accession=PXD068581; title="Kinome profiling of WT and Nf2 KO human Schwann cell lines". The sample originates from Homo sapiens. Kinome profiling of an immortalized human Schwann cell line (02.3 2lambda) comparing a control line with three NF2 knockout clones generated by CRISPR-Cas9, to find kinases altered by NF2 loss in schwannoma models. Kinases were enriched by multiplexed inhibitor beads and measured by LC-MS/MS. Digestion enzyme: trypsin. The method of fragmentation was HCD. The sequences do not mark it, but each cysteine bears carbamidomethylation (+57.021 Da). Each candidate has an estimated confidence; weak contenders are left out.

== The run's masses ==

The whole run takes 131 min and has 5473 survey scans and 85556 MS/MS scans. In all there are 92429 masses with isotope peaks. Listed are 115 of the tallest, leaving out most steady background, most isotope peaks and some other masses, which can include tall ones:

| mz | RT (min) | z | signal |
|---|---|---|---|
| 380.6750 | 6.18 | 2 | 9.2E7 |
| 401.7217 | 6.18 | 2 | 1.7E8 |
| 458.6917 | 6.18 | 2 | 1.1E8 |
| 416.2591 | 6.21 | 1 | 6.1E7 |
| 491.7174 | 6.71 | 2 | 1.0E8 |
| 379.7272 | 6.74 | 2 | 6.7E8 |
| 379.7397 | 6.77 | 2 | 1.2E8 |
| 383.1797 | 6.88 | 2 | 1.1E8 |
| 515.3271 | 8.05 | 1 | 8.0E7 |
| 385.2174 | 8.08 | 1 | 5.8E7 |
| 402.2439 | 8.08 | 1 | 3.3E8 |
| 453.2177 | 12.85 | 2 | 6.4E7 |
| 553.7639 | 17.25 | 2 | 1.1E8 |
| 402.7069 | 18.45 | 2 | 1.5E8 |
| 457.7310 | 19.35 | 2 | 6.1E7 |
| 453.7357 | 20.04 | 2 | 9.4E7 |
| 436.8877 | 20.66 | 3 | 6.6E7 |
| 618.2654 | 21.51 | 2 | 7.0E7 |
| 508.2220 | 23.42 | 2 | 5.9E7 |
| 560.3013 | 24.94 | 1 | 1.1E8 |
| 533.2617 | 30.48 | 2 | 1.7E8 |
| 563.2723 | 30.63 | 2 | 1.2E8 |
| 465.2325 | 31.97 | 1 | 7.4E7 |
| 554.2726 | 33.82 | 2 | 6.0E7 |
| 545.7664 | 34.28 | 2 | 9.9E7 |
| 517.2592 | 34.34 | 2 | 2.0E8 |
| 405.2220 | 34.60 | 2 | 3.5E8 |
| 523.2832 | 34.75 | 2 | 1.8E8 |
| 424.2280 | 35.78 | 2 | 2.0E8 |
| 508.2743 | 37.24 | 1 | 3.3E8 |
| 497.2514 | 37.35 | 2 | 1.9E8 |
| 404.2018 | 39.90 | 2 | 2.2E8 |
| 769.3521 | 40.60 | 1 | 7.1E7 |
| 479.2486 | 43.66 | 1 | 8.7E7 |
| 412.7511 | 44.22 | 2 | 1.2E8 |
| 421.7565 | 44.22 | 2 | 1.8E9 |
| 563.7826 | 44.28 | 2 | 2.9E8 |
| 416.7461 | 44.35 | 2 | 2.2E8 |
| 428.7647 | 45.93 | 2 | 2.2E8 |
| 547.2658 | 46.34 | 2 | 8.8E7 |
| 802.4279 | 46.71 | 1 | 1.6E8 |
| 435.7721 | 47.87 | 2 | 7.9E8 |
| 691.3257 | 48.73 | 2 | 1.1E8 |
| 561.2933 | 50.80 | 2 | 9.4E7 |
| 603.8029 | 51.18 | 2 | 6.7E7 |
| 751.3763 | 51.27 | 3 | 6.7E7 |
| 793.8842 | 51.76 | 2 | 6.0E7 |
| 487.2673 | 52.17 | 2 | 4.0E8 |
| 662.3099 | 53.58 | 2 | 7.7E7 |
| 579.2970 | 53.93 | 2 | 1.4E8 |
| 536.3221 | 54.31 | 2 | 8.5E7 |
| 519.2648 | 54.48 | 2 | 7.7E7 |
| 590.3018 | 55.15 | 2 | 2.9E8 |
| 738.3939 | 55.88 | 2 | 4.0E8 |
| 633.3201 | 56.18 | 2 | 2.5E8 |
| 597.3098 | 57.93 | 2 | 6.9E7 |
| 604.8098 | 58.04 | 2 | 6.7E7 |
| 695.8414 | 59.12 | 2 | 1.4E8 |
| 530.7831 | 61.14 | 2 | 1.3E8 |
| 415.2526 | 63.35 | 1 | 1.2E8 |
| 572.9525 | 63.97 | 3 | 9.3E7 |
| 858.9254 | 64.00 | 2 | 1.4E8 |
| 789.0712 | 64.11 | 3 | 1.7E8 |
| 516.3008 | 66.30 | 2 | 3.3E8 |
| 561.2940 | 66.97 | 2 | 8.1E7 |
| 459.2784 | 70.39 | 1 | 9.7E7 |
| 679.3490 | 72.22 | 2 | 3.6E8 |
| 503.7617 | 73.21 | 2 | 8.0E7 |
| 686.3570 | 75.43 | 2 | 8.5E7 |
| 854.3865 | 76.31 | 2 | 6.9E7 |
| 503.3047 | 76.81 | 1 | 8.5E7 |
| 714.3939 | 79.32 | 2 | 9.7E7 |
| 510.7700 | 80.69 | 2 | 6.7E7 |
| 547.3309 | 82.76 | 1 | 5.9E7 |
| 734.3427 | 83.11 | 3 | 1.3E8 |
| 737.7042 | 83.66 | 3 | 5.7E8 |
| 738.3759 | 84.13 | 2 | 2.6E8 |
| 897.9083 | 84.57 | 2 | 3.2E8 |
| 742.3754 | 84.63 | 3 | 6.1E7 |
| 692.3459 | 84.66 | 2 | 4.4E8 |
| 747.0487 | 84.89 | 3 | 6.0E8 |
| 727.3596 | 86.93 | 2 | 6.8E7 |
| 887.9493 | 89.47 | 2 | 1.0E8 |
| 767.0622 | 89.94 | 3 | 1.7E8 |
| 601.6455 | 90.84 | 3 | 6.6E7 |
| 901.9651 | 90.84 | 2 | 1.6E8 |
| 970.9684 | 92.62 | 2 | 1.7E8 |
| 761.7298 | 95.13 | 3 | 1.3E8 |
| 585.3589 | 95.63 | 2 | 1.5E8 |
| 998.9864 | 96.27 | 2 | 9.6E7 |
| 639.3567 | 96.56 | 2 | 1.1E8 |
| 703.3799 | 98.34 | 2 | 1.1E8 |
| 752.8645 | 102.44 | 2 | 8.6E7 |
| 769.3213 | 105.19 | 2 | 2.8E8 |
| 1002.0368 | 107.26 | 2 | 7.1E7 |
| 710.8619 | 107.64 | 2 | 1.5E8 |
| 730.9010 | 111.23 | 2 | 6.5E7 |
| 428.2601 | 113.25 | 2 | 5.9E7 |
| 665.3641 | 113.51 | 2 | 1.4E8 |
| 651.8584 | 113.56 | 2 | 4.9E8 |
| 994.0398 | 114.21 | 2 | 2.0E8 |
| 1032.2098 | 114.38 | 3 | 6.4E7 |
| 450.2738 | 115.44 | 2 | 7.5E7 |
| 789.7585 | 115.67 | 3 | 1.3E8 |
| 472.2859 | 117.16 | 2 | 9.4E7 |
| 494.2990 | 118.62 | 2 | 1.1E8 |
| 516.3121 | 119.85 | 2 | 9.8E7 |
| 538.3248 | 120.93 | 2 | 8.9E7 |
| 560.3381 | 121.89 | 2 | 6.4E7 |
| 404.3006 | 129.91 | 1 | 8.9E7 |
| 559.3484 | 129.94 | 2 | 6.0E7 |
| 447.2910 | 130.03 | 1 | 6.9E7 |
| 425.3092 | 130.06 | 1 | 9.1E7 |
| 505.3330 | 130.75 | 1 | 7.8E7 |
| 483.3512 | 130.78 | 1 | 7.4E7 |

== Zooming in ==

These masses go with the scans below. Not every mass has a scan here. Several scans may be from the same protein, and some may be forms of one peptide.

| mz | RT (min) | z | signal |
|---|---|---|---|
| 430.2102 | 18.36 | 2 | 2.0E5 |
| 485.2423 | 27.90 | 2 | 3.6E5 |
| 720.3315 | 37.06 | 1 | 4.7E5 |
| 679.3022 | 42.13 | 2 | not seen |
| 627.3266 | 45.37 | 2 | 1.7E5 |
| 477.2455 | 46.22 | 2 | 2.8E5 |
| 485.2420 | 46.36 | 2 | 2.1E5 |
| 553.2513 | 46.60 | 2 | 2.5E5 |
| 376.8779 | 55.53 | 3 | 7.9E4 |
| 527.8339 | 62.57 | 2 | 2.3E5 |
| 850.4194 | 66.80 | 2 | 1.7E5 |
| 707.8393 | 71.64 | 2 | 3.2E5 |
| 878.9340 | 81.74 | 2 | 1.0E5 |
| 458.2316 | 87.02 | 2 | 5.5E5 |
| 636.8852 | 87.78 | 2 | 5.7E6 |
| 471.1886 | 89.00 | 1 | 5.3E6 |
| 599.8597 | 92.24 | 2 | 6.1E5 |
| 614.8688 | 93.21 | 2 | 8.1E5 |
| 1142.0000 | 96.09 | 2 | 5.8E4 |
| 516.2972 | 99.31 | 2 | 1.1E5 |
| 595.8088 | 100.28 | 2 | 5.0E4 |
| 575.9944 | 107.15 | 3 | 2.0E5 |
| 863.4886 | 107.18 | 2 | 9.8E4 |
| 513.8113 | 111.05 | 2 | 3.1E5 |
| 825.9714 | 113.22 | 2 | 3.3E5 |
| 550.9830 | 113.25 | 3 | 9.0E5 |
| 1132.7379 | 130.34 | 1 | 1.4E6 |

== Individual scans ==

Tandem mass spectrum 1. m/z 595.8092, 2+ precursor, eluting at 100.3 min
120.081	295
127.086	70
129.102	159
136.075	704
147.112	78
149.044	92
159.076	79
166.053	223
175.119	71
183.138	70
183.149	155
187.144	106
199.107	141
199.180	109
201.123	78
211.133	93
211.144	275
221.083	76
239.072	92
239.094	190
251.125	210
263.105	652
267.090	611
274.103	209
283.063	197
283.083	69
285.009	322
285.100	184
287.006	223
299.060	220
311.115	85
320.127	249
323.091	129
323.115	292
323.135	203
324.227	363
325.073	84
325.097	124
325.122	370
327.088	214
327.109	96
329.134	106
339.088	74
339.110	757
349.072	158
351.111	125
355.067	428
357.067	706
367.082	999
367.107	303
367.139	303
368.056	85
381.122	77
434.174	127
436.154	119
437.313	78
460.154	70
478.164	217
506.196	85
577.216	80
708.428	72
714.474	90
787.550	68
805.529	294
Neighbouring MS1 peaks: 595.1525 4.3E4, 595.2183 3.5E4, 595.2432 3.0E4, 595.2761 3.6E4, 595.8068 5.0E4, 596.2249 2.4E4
Matched peaks:
136.075: imm(Y)
263.105: y2
324.227: b3
211.144: b2
320.127: y3
166.053: y1
183.149: a2
199.107: y2-CH4SO
437.313: b4
708.428: b7
Candidate: IPIIVGDYGPM[Oxidation], 0.99
Protein: Sorting nexin-9 (SNX9, Q9Y5X1)

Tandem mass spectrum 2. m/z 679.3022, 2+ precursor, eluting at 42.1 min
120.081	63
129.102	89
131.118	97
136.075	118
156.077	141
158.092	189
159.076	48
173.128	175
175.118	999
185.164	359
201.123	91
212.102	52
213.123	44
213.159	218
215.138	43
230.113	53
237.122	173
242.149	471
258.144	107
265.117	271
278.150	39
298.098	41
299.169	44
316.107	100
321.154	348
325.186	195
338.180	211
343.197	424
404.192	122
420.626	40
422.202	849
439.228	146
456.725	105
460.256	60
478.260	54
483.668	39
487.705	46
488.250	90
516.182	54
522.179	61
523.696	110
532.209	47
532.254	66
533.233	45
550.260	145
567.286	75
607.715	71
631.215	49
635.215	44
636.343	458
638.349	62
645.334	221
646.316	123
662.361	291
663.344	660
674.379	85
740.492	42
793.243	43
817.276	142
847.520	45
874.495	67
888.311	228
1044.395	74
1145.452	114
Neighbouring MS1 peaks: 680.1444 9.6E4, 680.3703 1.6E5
Matched peaks:
185.164: a2
888.311: y8
213.159: b2
817.276: y7
156.077: y1
1145.452: y11
316.107: y2
1044.395: y10
516.182: y4
631.215: y5
298.098: y2-H2O
Candidate: VLTGVAGEDAECH, 0.90
Protein: Importin-7 (IPO7, O95373)

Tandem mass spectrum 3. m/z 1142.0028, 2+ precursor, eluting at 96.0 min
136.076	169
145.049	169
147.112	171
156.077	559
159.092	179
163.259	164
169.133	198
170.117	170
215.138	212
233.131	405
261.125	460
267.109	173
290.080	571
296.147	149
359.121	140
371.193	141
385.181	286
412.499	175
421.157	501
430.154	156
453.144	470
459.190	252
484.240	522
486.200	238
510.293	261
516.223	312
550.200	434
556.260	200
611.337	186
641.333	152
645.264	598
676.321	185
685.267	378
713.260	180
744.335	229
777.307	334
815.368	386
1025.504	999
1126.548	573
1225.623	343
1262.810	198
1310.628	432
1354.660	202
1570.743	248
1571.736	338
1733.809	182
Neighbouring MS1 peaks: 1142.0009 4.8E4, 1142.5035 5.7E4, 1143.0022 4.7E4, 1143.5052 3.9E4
Matched peaks:
1025.504: y9
645.264: y5
1126.548: y10
290.080: internal-CE
156.077: y1
421.157: b3
453.144: internal-CEY
261.125: b2
550.200: b4
233.131: a2
815.368: y7
685.267: a5
1225.623: y11
1571.736: y14 13C
516.223: y4
385.181: y3
510.293: internal-PIAVE
1570.743: y14
486.200: b4-CH4SO
744.335: y6
1354.660: y12
1733.809: y15
713.260: b5
267.109: y2-NH3
136.076: imm(Y)
641.333: internal-PIAVEM
Candidate: M[Oxidation]ICEYSEEVTPIAVEMTQH, 0.99
Protein: Importin-7 (IPO7, O95373)

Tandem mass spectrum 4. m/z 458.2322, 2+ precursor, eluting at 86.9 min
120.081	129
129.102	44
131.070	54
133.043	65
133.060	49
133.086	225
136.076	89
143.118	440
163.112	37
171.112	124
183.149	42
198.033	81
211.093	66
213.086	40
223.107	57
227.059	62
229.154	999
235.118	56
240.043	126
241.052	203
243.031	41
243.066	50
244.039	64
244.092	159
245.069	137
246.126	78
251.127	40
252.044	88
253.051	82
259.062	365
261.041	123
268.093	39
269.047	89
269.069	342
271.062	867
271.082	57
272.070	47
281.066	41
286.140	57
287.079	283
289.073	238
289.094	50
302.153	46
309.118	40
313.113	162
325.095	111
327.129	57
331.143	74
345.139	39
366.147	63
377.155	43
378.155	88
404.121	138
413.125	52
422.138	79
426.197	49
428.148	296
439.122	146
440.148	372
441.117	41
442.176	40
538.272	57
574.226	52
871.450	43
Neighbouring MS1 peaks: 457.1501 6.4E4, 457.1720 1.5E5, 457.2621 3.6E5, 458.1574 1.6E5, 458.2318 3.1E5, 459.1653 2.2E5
Matched peaks:
229.154: y2
143.118: a2
171.112: b2
133.043: imm(C(cam))
286.140: b3
574.226: b5
Candidate: GIDQCIPL, 0.95
Protein: Importin-7 (IPO7, O95373) (or a close relative)

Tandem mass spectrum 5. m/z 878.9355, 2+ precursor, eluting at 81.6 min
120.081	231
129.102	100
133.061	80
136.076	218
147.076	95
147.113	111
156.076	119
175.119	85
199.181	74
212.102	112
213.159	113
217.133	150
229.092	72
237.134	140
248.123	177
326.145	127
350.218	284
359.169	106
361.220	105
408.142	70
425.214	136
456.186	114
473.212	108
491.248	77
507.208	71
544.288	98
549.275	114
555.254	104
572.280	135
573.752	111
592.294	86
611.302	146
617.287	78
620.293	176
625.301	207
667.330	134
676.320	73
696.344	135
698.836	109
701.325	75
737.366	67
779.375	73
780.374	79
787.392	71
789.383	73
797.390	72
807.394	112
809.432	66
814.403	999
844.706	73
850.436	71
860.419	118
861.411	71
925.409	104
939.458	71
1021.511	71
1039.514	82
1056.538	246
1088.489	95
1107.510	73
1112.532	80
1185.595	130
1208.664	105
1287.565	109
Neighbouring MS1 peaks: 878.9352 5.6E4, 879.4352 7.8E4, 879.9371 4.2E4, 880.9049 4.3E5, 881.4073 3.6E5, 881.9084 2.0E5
Matched peaks:
1056.538: y9
120.081: imm(F)
625.301: b11(2+)
248.123: y2
217.133: a2
425.214: internal-PNNV
572.280: b5
696.344: internal-PVTNHF
1185.595: y10
326.145: internal-PNN
860.419: y7
456.186: b4-NH3
549.275: internal-PVTNH
698.836: b12(2+)
473.212: b4
359.169: b3
555.254: b5-NH3
544.288: a5
147.076: y1
1039.514: y9-NH3
1112.532: b10
780.374: b7-H2O
491.248: y4-NH3
701.325: b6
797.390: b14-NH3(2+)
Candidate: FPNNVEPVTNHFITQ, 0.99
Protein: Importin-7 (IPO7, O95373)

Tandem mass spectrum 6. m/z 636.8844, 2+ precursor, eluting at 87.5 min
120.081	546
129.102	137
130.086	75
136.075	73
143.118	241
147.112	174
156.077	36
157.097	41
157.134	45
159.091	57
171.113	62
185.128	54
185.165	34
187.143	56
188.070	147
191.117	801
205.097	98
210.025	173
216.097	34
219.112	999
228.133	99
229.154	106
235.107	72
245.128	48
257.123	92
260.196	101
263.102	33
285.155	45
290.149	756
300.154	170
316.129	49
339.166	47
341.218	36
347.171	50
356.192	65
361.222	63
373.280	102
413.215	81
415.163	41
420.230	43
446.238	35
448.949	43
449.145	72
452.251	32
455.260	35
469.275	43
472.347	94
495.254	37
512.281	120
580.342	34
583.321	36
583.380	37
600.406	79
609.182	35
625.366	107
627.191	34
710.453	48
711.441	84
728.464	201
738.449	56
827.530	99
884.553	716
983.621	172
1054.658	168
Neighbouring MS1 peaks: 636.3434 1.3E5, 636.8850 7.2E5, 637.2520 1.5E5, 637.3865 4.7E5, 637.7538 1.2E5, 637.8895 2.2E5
Matched peaks:
219.112: b2
191.117: a2
290.149: b3
884.553: y8
120.081: imm(F)
143.118: internal-AV-CO
728.464: y6
147.112: y1
983.621: y9
1054.658: y10
129.102: y1-H2O
373.280: y3
260.196: y2
827.530: y7
228.133: internal-VQ
472.347: y4
257.123: internal-QQ
711.441: y6-NH3
413.215: internal-GVQQ
600.406: y5
130.086: y1-NH3
356.192: internal-VQQ
171.113: internal-AV
285.155: internal-GVQ
469.275: internal-QQVL
157.097: internal-VG
583.380: y5-NH3
341.218: internal-QVL
446.238: b5
455.260: internal-VQQV
Candidate: AFAVGVQQVLLK, 0.99
Protein: Importin-7 (IPO7, O95373)

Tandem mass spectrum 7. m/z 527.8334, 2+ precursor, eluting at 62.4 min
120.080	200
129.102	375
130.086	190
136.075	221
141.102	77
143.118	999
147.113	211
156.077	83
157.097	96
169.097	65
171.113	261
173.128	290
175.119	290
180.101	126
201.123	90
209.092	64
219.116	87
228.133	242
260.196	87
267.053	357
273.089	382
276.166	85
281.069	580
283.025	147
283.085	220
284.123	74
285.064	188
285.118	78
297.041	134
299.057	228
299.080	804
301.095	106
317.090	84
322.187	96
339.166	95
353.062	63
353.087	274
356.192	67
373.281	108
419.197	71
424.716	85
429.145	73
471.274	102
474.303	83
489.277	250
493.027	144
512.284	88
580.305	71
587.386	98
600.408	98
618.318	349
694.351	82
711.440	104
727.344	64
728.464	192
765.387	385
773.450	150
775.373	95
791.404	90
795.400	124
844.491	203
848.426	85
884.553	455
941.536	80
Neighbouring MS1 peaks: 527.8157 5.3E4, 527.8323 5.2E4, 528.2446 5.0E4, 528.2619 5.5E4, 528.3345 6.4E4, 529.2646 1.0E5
Relative to scan 6, the neutral mass is about 218.10 Da lighter. The peaks in common include scan 6's y1, y2, y3, y5, y6 and y8. Shifted by that mass: that scan's b5 to 228.133 (b3 here).
Matched peaks:
143.118: a2
884.553: y8
129.102: y1-H2O
171.113: b2
228.133: b3
147.113: y1
728.464: y6
130.086: y1-NH3
373.281: y3
711.440: y6-NH3
600.408: y5
260.196: y2
356.192: internal-VQQ
Candidate: AVGVQQVLLK, 0.99
Protein: Importin-7 (IPO7, O95373)

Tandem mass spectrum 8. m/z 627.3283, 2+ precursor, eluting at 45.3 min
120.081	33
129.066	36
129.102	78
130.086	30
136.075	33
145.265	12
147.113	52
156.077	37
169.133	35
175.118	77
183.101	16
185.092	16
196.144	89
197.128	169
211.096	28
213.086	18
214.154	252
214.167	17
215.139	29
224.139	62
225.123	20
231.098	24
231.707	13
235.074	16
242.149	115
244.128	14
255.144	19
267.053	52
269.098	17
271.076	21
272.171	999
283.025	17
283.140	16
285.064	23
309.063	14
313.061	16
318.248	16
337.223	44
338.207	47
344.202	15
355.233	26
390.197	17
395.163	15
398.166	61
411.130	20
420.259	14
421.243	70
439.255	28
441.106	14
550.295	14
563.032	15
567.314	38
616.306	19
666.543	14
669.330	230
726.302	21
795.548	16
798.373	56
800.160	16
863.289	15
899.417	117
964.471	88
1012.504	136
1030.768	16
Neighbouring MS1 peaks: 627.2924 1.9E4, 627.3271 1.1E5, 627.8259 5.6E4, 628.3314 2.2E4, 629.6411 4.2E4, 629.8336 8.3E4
Matched peaks:
272.171: y2
214.154: a2
669.330: y6
197.128: internal-LT-H2O
1012.504: y9
899.417: y8
242.149: b2
964.471: b9-H2O
175.118: y1
224.139: b2-H2O
398.166: internal-PNAD
798.373: y7
338.207: b3-NH3
337.223: b3-H2O
567.314: b5-H2O
215.139: internal-LT
439.255: b4-NH3
355.233: b3
231.098: internal-TE
225.123: b2-NH3
255.144: y2-NH3
213.086: internal-DP
185.092: internal-DP-CO
283.140: internal-PNA
Candidate: QILTEPNADPR, 0.99
Protein: Importin-7 (IPO7, O95373)

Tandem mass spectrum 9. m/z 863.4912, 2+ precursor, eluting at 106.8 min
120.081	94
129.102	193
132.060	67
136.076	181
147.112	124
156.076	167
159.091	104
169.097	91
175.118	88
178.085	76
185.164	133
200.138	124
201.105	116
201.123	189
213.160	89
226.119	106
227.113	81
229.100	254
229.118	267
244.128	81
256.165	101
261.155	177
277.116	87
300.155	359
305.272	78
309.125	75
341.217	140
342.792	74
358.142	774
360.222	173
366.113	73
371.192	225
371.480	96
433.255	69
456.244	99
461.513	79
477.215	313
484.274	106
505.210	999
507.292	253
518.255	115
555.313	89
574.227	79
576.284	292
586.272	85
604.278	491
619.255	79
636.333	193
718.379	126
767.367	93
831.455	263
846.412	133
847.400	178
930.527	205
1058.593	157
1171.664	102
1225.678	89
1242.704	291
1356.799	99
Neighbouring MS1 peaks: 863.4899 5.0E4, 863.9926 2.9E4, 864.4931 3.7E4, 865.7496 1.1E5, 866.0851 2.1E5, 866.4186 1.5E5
Matched peaks:
300.155: b3
1242.704: y11
229.118: b2
831.455: y7
371.192: b4
930.527: y8
129.102: y1-H2O
201.123: a2
341.217: internal-LQV
147.112: y1
518.255: y4
484.274: b5
1171.664: y10
256.165: internal-AAI
1225.678: y11-NH3
555.313: b6
Candidate: VEAAIALQVLISNQEK, 0.99
Protein: Importin-7 (IPO7, O95373)

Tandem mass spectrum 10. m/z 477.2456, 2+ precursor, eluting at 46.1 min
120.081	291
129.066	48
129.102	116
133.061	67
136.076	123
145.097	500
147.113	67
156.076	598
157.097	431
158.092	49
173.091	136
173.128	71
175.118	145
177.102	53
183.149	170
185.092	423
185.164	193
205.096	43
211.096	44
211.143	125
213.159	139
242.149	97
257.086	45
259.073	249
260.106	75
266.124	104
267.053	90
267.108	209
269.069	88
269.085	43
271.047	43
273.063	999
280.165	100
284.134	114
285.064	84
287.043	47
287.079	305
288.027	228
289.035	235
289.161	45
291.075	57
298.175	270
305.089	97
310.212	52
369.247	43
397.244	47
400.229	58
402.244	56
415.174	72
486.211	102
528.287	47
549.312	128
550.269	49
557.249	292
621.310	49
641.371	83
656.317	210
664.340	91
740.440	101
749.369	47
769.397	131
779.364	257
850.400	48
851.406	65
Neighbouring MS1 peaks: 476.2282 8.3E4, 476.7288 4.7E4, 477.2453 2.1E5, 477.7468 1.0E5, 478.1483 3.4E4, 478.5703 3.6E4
Matched peaks:
156.076: y1
157.097: a2
185.092: b2
557.249: y5
298.175: b3
656.317: y6
267.108: y2-NH3
769.397: y7
284.134: y2
266.124: y2-H2O
486.211: y4
280.165: b3-H2O
242.149: internal-VAA
415.174: y3
310.212: internal-PLV
397.244: b4
369.247: a4
Candidate: SPLVAAMQH, 0.99
Protein: Importin-7 (IPO7, O95373)

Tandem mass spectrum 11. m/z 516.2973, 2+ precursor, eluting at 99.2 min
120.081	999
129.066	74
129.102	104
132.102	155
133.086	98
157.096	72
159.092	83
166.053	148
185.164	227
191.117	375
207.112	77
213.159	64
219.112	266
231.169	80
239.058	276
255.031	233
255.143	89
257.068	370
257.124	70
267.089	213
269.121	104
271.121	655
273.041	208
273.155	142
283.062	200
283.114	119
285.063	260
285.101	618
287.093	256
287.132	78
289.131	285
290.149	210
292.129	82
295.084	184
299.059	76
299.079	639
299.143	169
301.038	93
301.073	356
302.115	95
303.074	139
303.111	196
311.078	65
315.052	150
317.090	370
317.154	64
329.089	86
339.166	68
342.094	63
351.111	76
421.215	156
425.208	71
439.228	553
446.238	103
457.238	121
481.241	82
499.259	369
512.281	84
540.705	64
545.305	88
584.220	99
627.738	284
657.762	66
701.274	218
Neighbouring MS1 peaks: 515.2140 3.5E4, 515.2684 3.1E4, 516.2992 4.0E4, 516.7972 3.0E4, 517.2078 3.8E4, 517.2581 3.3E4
Against scan 6, the neutral mass is about 241.17 Da lighter. The peaks in common include that scan's b2, b3 and b5. Moved by the same mass: scan 6's y3 to 132.102 (y1 here), y4 to 231.169 (y2 here).
Matched peaks:
120.081: imm(F)
191.117: a2
219.112: b2
290.149: b3
132.102: y1
446.238: b5
545.305: b6
231.169: y2
213.159: y2-H2O
Candidate: AFAVGVQQVL, 0.80
Protein: Importin-7 (IPO7, O95373), if the peptide is right

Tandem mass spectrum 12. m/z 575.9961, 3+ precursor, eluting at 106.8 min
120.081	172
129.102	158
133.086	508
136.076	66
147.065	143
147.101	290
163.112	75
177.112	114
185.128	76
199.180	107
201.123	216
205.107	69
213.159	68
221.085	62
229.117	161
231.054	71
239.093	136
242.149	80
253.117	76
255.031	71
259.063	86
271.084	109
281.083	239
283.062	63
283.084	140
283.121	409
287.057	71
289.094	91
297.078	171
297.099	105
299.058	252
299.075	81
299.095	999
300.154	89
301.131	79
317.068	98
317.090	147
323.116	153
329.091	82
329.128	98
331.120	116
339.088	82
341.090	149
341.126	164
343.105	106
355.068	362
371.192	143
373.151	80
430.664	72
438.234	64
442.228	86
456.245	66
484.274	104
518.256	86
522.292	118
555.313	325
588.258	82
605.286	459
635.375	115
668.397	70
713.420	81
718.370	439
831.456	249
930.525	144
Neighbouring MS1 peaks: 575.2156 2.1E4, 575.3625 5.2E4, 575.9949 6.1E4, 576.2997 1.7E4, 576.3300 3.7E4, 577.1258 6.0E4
Same neutral mass as scan 9, at another charge and at about the same time. Recurring here: that scan's b2, b3, b4, b5, b6, y4, y7 and y8.
Matched peaks:
605.286: y5
718.370: y6
555.313: b6
831.456: y7
201.123: a2
229.117: b2
129.102: y1-H2O
930.525: y8
371.192: b4
484.274: b5
300.154: b3
518.256: y4
588.258: y5-NH3
668.397: b7
Candidate: VEAAIALQVLISNQEK, 0.99
Protein: Importin-7 (IPO7, O95373)

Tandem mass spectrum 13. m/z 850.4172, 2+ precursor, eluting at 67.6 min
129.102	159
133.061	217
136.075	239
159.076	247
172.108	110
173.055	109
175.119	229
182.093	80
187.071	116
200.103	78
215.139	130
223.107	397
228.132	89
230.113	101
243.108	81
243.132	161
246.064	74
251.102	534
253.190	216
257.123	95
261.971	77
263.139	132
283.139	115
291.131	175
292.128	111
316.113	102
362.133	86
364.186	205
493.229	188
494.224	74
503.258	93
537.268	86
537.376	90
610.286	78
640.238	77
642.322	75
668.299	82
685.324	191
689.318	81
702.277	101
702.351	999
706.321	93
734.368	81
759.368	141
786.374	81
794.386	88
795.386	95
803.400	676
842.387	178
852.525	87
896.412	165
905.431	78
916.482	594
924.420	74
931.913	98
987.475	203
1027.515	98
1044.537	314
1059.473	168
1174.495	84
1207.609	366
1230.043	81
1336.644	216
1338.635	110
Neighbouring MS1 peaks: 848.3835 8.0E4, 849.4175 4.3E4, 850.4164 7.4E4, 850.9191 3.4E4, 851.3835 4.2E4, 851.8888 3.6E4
Matched peaks:
702.351: y6
803.400: y7
916.482: y8
251.102: b2
223.107: a2
1207.609: y10
1044.537: y9
136.075: imm(Y)
175.119: y1
1336.644: y11
364.186: b3
685.324: y6-NH3
493.229: b4
243.132: internal-IE
215.139: internal-LT
292.128: internal-YQ
1027.515: y9-NH3
786.374: y7-NH3
Candidate: SYIEYQLTPTNTNR, 0.99
Protein: Sorting nexin-9 (SNX9, Q9Y5X1)
Likely interfering peptide: QALNTDYLDSDYQR (2+), giving b2 200.103, y5 668.299, y7 896.412, y8 1059.473, y9 1174.495

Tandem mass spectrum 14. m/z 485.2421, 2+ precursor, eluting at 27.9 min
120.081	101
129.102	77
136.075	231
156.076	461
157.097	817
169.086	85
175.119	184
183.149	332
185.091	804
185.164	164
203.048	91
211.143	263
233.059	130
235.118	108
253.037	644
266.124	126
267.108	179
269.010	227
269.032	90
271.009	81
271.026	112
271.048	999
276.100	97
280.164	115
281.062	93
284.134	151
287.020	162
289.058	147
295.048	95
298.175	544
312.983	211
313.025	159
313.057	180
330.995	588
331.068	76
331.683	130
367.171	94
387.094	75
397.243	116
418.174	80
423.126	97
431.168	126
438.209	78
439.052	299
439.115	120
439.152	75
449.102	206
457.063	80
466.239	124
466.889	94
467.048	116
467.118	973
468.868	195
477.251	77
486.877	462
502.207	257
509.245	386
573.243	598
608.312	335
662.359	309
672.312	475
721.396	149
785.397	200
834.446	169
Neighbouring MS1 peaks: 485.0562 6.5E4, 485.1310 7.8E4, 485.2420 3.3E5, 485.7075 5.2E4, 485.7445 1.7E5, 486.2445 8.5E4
Relative to scan 10, the neutral mass is about 15.99 Da heavier. Shared peaks include scan 10's b2, b3, b4, y1 and y2. Shifted by that mass: that scan's y3 to 431.168, y4 to 502.207, y5 to 573.243, y6 to 672.312, y7 to 785.397.
Matched peaks:
157.097: a2
185.091: b2
573.243: y5
298.175: b3
672.312: y6
156.076: y1
509.245: y5-CH4SO
608.312: y6-CH4SO
502.207: y4
785.397: y7
267.108: y2-NH3
284.134: y2
721.396: y7-CH4SO
431.168: y3
266.124: y2-H2O
397.243: b4
280.164: b3-H2O
367.171: y3-CH4SO
418.174: internal-AAM[Oxidation]Q
438.209: y4-CH4SO
Candidate: SPLVAAM[Oxidation]QH, 0.99
Protein: Importin-7 (IPO7, O95373)

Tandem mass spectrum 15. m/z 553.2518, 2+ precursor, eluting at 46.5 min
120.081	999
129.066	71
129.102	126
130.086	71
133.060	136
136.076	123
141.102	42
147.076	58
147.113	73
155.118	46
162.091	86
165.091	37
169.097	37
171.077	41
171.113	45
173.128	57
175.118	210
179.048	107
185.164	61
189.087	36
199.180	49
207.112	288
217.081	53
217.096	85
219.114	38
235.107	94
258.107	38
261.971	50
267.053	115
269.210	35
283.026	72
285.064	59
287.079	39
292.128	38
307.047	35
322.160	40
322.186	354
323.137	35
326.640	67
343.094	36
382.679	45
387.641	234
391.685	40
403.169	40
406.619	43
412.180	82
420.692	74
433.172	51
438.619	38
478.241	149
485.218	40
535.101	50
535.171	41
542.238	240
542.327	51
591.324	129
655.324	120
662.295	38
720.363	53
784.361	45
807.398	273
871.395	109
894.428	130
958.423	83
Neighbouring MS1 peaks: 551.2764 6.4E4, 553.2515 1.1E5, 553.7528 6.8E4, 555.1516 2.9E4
Matched peaks:
120.081: imm(F)
207.112: a2
807.398: y7-CH4SO
542.238: y4
175.118: y1
478.241: y4-CH4SO
894.428: y8-CH4SO
591.324: y5-CH4SO
136.076: imm(Y)
655.324: y5
871.395: y7
235.107: b2
217.096: b2-H2O
958.423: y8
720.363: y6-CH4SO
217.081: internal-SE
433.172: b4-H2O
784.361: b7
171.113: internal-LG
485.218: y3
189.087: internal-SE-CO
Candidate: FSSELGYM[Oxidation]R, 0.99
Protein: Importin-7 (IPO7, O95373)

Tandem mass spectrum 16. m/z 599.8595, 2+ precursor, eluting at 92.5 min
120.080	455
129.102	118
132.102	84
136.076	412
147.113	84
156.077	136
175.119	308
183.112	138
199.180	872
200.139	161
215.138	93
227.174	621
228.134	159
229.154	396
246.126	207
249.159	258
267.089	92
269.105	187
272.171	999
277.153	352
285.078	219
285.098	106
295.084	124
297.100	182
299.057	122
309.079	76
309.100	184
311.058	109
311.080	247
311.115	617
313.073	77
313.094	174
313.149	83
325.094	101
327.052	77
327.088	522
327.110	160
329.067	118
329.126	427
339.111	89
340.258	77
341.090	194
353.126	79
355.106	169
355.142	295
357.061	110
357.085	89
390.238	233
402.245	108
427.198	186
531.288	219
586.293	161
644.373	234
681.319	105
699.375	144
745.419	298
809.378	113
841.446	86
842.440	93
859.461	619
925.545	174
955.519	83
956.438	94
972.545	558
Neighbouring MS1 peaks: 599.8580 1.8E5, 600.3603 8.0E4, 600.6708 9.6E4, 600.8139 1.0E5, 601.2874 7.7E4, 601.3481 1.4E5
Matched peaks:
199.180: a2
227.174: b2
859.461: y7
972.545: y8
175.119: y1
745.419: y6
644.373: y5
531.288: y4
402.245: y3
842.440: y7-NH3
841.446: y7-H2O
955.519: y8-NH3
340.258: b3
Candidate: LLLNTLENLR, 0.99
Protein: Importin-7 (IPO7, O95373)

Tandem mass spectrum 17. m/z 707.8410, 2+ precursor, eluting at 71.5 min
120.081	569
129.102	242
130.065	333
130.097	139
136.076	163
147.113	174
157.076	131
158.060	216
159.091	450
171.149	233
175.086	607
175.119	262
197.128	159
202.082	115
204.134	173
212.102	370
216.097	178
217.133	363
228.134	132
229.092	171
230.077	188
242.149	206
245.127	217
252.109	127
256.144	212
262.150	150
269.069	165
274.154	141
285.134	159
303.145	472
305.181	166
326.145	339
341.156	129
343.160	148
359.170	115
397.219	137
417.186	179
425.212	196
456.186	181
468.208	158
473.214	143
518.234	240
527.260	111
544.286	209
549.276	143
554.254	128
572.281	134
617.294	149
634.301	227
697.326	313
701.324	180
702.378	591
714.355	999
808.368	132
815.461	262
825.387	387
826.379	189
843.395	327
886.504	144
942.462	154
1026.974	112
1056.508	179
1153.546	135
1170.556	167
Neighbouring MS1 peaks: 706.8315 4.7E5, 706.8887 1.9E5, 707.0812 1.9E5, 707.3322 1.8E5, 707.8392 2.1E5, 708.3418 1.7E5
Compared with scan 5, this peptide measures about 342.19 Da lighter. The peaks in common include scan 5's b3, b4, b5 and b6. Shifted by that mass: that scan's y7 to 518.234 (y4 here), y9 to 714.355 (y6 here), y10 to 843.395 (y7 here).
Matched peaks:
714.355: y6
120.081: imm(F)
303.145: y2
825.387: y7-H2O
212.102: internal-PN
217.133: a2
326.145: internal-PNN
843.395: y7
697.326: y6-NH3
518.234: y4
634.301: y11(2+)
245.127: b2
544.286: a5
425.212: internal-PNNV
826.379: y7-NH3
456.186: b4-NH3
701.324: b6
1056.508: y9
417.186: y3
216.097: internal-TN
229.092: internal-NN
1170.556: y10
197.128: internal-PV
285.134: y2-H2O
942.462: y8
617.294: y5
343.160: internal-NVE
549.276: internal-PVTNH
473.214: b4
572.281: b5
341.156: b3-H2O
554.254: internal-PNNVE
252.109: internal-NH
359.170: b3
Candidate: FPNNVEPVTNHF, 0.99
Protein: Importin-7 (IPO7, O95373)

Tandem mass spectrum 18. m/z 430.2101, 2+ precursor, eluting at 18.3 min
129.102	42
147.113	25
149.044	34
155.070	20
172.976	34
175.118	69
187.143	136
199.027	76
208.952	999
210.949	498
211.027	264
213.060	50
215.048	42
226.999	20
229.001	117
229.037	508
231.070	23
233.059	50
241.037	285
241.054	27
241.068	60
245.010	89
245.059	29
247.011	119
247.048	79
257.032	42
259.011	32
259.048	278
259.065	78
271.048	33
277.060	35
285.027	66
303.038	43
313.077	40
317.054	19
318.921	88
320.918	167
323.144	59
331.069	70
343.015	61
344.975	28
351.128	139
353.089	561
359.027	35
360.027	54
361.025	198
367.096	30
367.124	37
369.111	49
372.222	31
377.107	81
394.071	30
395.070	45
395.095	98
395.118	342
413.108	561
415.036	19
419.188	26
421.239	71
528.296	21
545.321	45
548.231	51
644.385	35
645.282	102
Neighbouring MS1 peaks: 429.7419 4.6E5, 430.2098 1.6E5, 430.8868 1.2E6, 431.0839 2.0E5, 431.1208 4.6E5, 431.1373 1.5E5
Matched peaks:
187.143: a2
645.282: y5
175.118: y1
323.144: y5(2+)
548.231: y4
419.188: y3
Candidate: TIPEEDR, 0.50
Protein: Importin-7 (IPO7, O95373), if the peptide is right

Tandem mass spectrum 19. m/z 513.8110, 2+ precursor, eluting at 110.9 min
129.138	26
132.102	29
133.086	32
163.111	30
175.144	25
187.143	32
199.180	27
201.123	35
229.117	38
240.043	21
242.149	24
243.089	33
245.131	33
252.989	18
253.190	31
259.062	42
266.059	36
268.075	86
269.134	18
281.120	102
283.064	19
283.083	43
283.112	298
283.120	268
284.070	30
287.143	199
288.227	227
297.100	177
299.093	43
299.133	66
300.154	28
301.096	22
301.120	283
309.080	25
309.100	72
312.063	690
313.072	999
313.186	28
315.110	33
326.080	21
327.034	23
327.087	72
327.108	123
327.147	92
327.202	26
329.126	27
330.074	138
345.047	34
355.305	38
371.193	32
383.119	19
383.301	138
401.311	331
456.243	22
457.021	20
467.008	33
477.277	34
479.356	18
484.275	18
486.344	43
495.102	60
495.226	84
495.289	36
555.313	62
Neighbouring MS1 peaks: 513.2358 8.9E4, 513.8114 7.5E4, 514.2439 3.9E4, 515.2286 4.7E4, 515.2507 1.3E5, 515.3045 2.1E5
Compared with scan 12, this peptide measures about 699.36 Da lighter. Shared peaks include that scan's b2, b3, b4, b5 and b6. Moved by the same mass: that scan's y7 to 132.102 (y1 here).
Matched peaks:
555.313: b6
229.117: b2
201.123: a2
371.193: b4
132.102: y1
300.154: b3
484.275: b5
Candidate: VEAAIALQVL, 0.75
Protein: Importin-7 (IPO7, O95373), if the peptide is right

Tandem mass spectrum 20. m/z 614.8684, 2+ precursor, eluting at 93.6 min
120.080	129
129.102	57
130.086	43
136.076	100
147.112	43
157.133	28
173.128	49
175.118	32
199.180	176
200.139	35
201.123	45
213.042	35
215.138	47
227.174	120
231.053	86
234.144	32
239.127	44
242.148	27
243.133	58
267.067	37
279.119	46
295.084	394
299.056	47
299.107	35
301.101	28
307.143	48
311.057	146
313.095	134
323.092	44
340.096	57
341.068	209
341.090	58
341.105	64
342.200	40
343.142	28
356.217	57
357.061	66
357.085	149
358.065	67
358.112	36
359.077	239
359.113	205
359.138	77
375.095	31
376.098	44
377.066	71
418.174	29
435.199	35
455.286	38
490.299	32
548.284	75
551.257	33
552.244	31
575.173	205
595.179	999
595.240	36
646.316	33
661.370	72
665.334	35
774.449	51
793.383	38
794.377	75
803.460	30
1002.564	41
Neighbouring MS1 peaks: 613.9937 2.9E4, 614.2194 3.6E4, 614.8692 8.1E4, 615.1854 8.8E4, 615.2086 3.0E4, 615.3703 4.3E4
Matched peaks:
199.180: a2
227.174: b2
548.284: y4
661.370: y5
356.217: b3
129.102: y1-H2O
774.449: y6
307.143: y2
147.112: y1
130.086: y1-NH3
1002.564: y8
455.286: b4
435.199: y3
418.174: y3-NH3
Candidate: LLEVIILQCK, 0.90
Protein: Importin-7 (IPO7, O95373) (or a close relative)

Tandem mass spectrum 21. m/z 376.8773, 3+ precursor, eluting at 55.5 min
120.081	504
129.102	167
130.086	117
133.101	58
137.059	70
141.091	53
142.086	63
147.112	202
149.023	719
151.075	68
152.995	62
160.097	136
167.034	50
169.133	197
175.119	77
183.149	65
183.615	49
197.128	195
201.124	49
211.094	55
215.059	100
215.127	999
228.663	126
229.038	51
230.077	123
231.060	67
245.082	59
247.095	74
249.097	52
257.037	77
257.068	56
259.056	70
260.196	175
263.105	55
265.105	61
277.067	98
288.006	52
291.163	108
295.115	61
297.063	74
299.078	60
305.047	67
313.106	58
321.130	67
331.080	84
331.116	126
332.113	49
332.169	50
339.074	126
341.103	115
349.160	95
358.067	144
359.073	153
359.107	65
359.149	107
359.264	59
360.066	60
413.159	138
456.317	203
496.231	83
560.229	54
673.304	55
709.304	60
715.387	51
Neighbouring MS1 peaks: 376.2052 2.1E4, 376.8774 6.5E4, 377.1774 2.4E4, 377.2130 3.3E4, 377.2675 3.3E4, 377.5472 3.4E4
Matched peaks:
120.081: imm(F)
456.317: y4
147.112: y1
260.196: y2
129.102: y1-H2O
413.159: b3
228.663: y4(2+)
130.086: y1-NH3
349.160: b3-CH4SO
496.231: b4-CH4SO
359.264: y3
560.229: b4
Candidate: M[Oxidation]QHFLPVLK, 0.99
Protein: Importin-7 (IPO7, O95373)

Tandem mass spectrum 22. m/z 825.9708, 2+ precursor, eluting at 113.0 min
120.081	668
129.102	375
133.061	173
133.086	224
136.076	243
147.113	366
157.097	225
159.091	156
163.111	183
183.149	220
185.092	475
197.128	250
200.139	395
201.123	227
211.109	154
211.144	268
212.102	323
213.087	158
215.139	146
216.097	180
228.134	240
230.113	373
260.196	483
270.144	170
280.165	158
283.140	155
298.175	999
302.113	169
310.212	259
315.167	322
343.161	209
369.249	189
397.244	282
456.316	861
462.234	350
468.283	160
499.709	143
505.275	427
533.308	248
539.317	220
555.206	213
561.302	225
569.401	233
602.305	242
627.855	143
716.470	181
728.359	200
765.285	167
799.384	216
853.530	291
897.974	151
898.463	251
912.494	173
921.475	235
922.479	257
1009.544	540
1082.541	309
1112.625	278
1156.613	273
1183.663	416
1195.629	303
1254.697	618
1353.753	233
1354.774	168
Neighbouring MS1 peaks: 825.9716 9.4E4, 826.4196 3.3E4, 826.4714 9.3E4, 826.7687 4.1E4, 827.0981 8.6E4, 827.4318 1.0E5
Against scan 10, the neutral mass is about 697.45 Da heavier. Recurring here: scan 10's b2, b3 and b4. Moved by the same mass: that scan's y1 to 853.530 (y7 here), y3 to 1112.625 (y9 here), y4 to 1183.663 (y10 here), y5 to 1254.697 (y11 here), y6 to 1353.753 (y12 here).
Matched peaks:
298.175: b3
456.316: y4
120.081: imm(F)
1254.697: y11
260.196: y2
185.092: b2
1183.663: y10
129.102: y1-H2O
147.113: y1
1082.541: b10
1195.629: b11
853.530: y7
397.244: b4
1112.625: y9
211.144: internal-PL
310.212: internal-PLV
197.128: internal-PV
1353.753: y12
569.401: y5
157.097: a2
183.149: internal-PL-CO
539.317: b6
369.249: a4
716.470: y6
468.283: b5
280.165: b3-H2O
627.855: y11(2+)
Candidate: SPLVAAMQHFLPVLK, 0.99
Protein: Importin-7 (IPO7, O95373)

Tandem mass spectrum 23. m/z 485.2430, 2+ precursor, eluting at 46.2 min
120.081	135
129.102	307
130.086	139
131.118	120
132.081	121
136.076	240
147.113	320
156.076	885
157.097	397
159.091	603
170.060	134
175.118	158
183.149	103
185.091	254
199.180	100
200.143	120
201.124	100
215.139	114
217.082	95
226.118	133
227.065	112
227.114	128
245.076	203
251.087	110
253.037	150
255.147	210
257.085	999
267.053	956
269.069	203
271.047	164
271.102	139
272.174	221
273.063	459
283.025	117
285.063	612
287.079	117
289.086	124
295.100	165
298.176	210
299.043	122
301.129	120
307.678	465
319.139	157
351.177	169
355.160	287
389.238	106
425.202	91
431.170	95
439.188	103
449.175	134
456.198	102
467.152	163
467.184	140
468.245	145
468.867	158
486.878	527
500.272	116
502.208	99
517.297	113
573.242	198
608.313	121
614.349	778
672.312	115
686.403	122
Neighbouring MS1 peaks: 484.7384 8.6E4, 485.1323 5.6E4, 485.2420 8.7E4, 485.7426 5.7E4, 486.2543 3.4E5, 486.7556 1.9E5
Same precursor as scan 14, but 18 min later. Shared peaks include that scan's b2, b3, y1, y3, y4, y5 and y6.
Matched peaks:
156.076: y1
157.097: a2
185.091: b2
298.176: b3
573.242: y5
608.313: y6-CH4SO
672.312: y6
502.208: y4
431.170: y3
Candidate: SPLVAAM[Oxidation]QH, 0.99
Protein: Importin-7 (IPO7, O95373)

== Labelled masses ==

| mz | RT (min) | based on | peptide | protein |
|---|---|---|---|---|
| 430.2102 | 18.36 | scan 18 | TIPEEDR (uncertain) | IPO7, if the peptide is right |
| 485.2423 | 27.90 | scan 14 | SPLVAAM[Oxidation]QH | IPO7 |
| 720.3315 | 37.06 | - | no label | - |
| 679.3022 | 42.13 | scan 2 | VLTGVAGEDAECH | IPO7 |
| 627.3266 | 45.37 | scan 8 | QILTEPNADPR | IPO7 |
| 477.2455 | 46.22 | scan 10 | SPLVAAMQH | IPO7 |
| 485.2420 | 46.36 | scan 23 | SPLVAAM[Oxidation]QH | IPO7 |
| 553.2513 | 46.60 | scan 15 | FSSELGYM[Oxidation]R | IPO7 |
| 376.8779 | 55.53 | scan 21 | M[Oxidation]QHFLPVLK | IPO7 |
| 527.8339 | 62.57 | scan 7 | AVGVQQVLLK | IPO7 |
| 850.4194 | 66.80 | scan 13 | SYIEYQLTPTNTNR | SNX9 |
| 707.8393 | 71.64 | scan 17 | FPNNVEPVTNHF | IPO7 |
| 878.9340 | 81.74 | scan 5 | FPNNVEPVTNHFITQ | IPO7 |
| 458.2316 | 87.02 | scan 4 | GIDQCIPL | IPO7 (or a close relative) |
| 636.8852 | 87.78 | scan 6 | AFAVGVQQVLLK | IPO7 |
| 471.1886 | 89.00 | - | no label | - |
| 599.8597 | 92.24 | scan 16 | LLLNTLENLR | IPO7 |
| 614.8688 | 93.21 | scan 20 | LLEVIILQCK | IPO7 (or a close relative) |
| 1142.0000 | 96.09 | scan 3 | M[Oxidation]ICEYSEEVTPIAVEMTQH | IPO7 |
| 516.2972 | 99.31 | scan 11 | AFAVGVQQVL (uncertain) | IPO7, if the peptide is right |
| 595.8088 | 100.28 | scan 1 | IPIIVGDYGPM[Oxidation] | SNX9 |
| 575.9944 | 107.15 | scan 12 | VEAAIALQVLISNQEK | IPO7 |
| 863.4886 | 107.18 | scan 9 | VEAAIALQVLISNQEK | IPO7 |
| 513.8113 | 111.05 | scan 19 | VEAAIALQVL (uncertain) | IPO7, if the peptide is right |
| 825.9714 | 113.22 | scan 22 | SPLVAAMQHFLPVLK | IPO7 |
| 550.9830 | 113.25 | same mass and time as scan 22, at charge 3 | SPLVAAMQHFLPVLK | IPO7 |
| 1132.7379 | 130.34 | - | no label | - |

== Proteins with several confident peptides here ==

- Scans 1 and 13: 2 peptides of Sorting nexin-9 (SNX9, Q9Y5X1). These scans cover residues 232-242 and 268-281 of its 595 residues.
- Scans 2, 3, 4, 5, 6, 7, 8, 9, 10, 12, 14, 15, 16, 17, 20, 21, 22 and 23: 15 peptides of Importin-7 (IPO7, O95373). These scans cover residues 168-182, 295-306, 417-427, 465-473, 515-530, 565-583, 725-737, 741-750, 753-760 and 796-820 of its 1038 residues. 2 of the peptides could also come from a close relative. Scans 11, 18 and 19 may belong here too.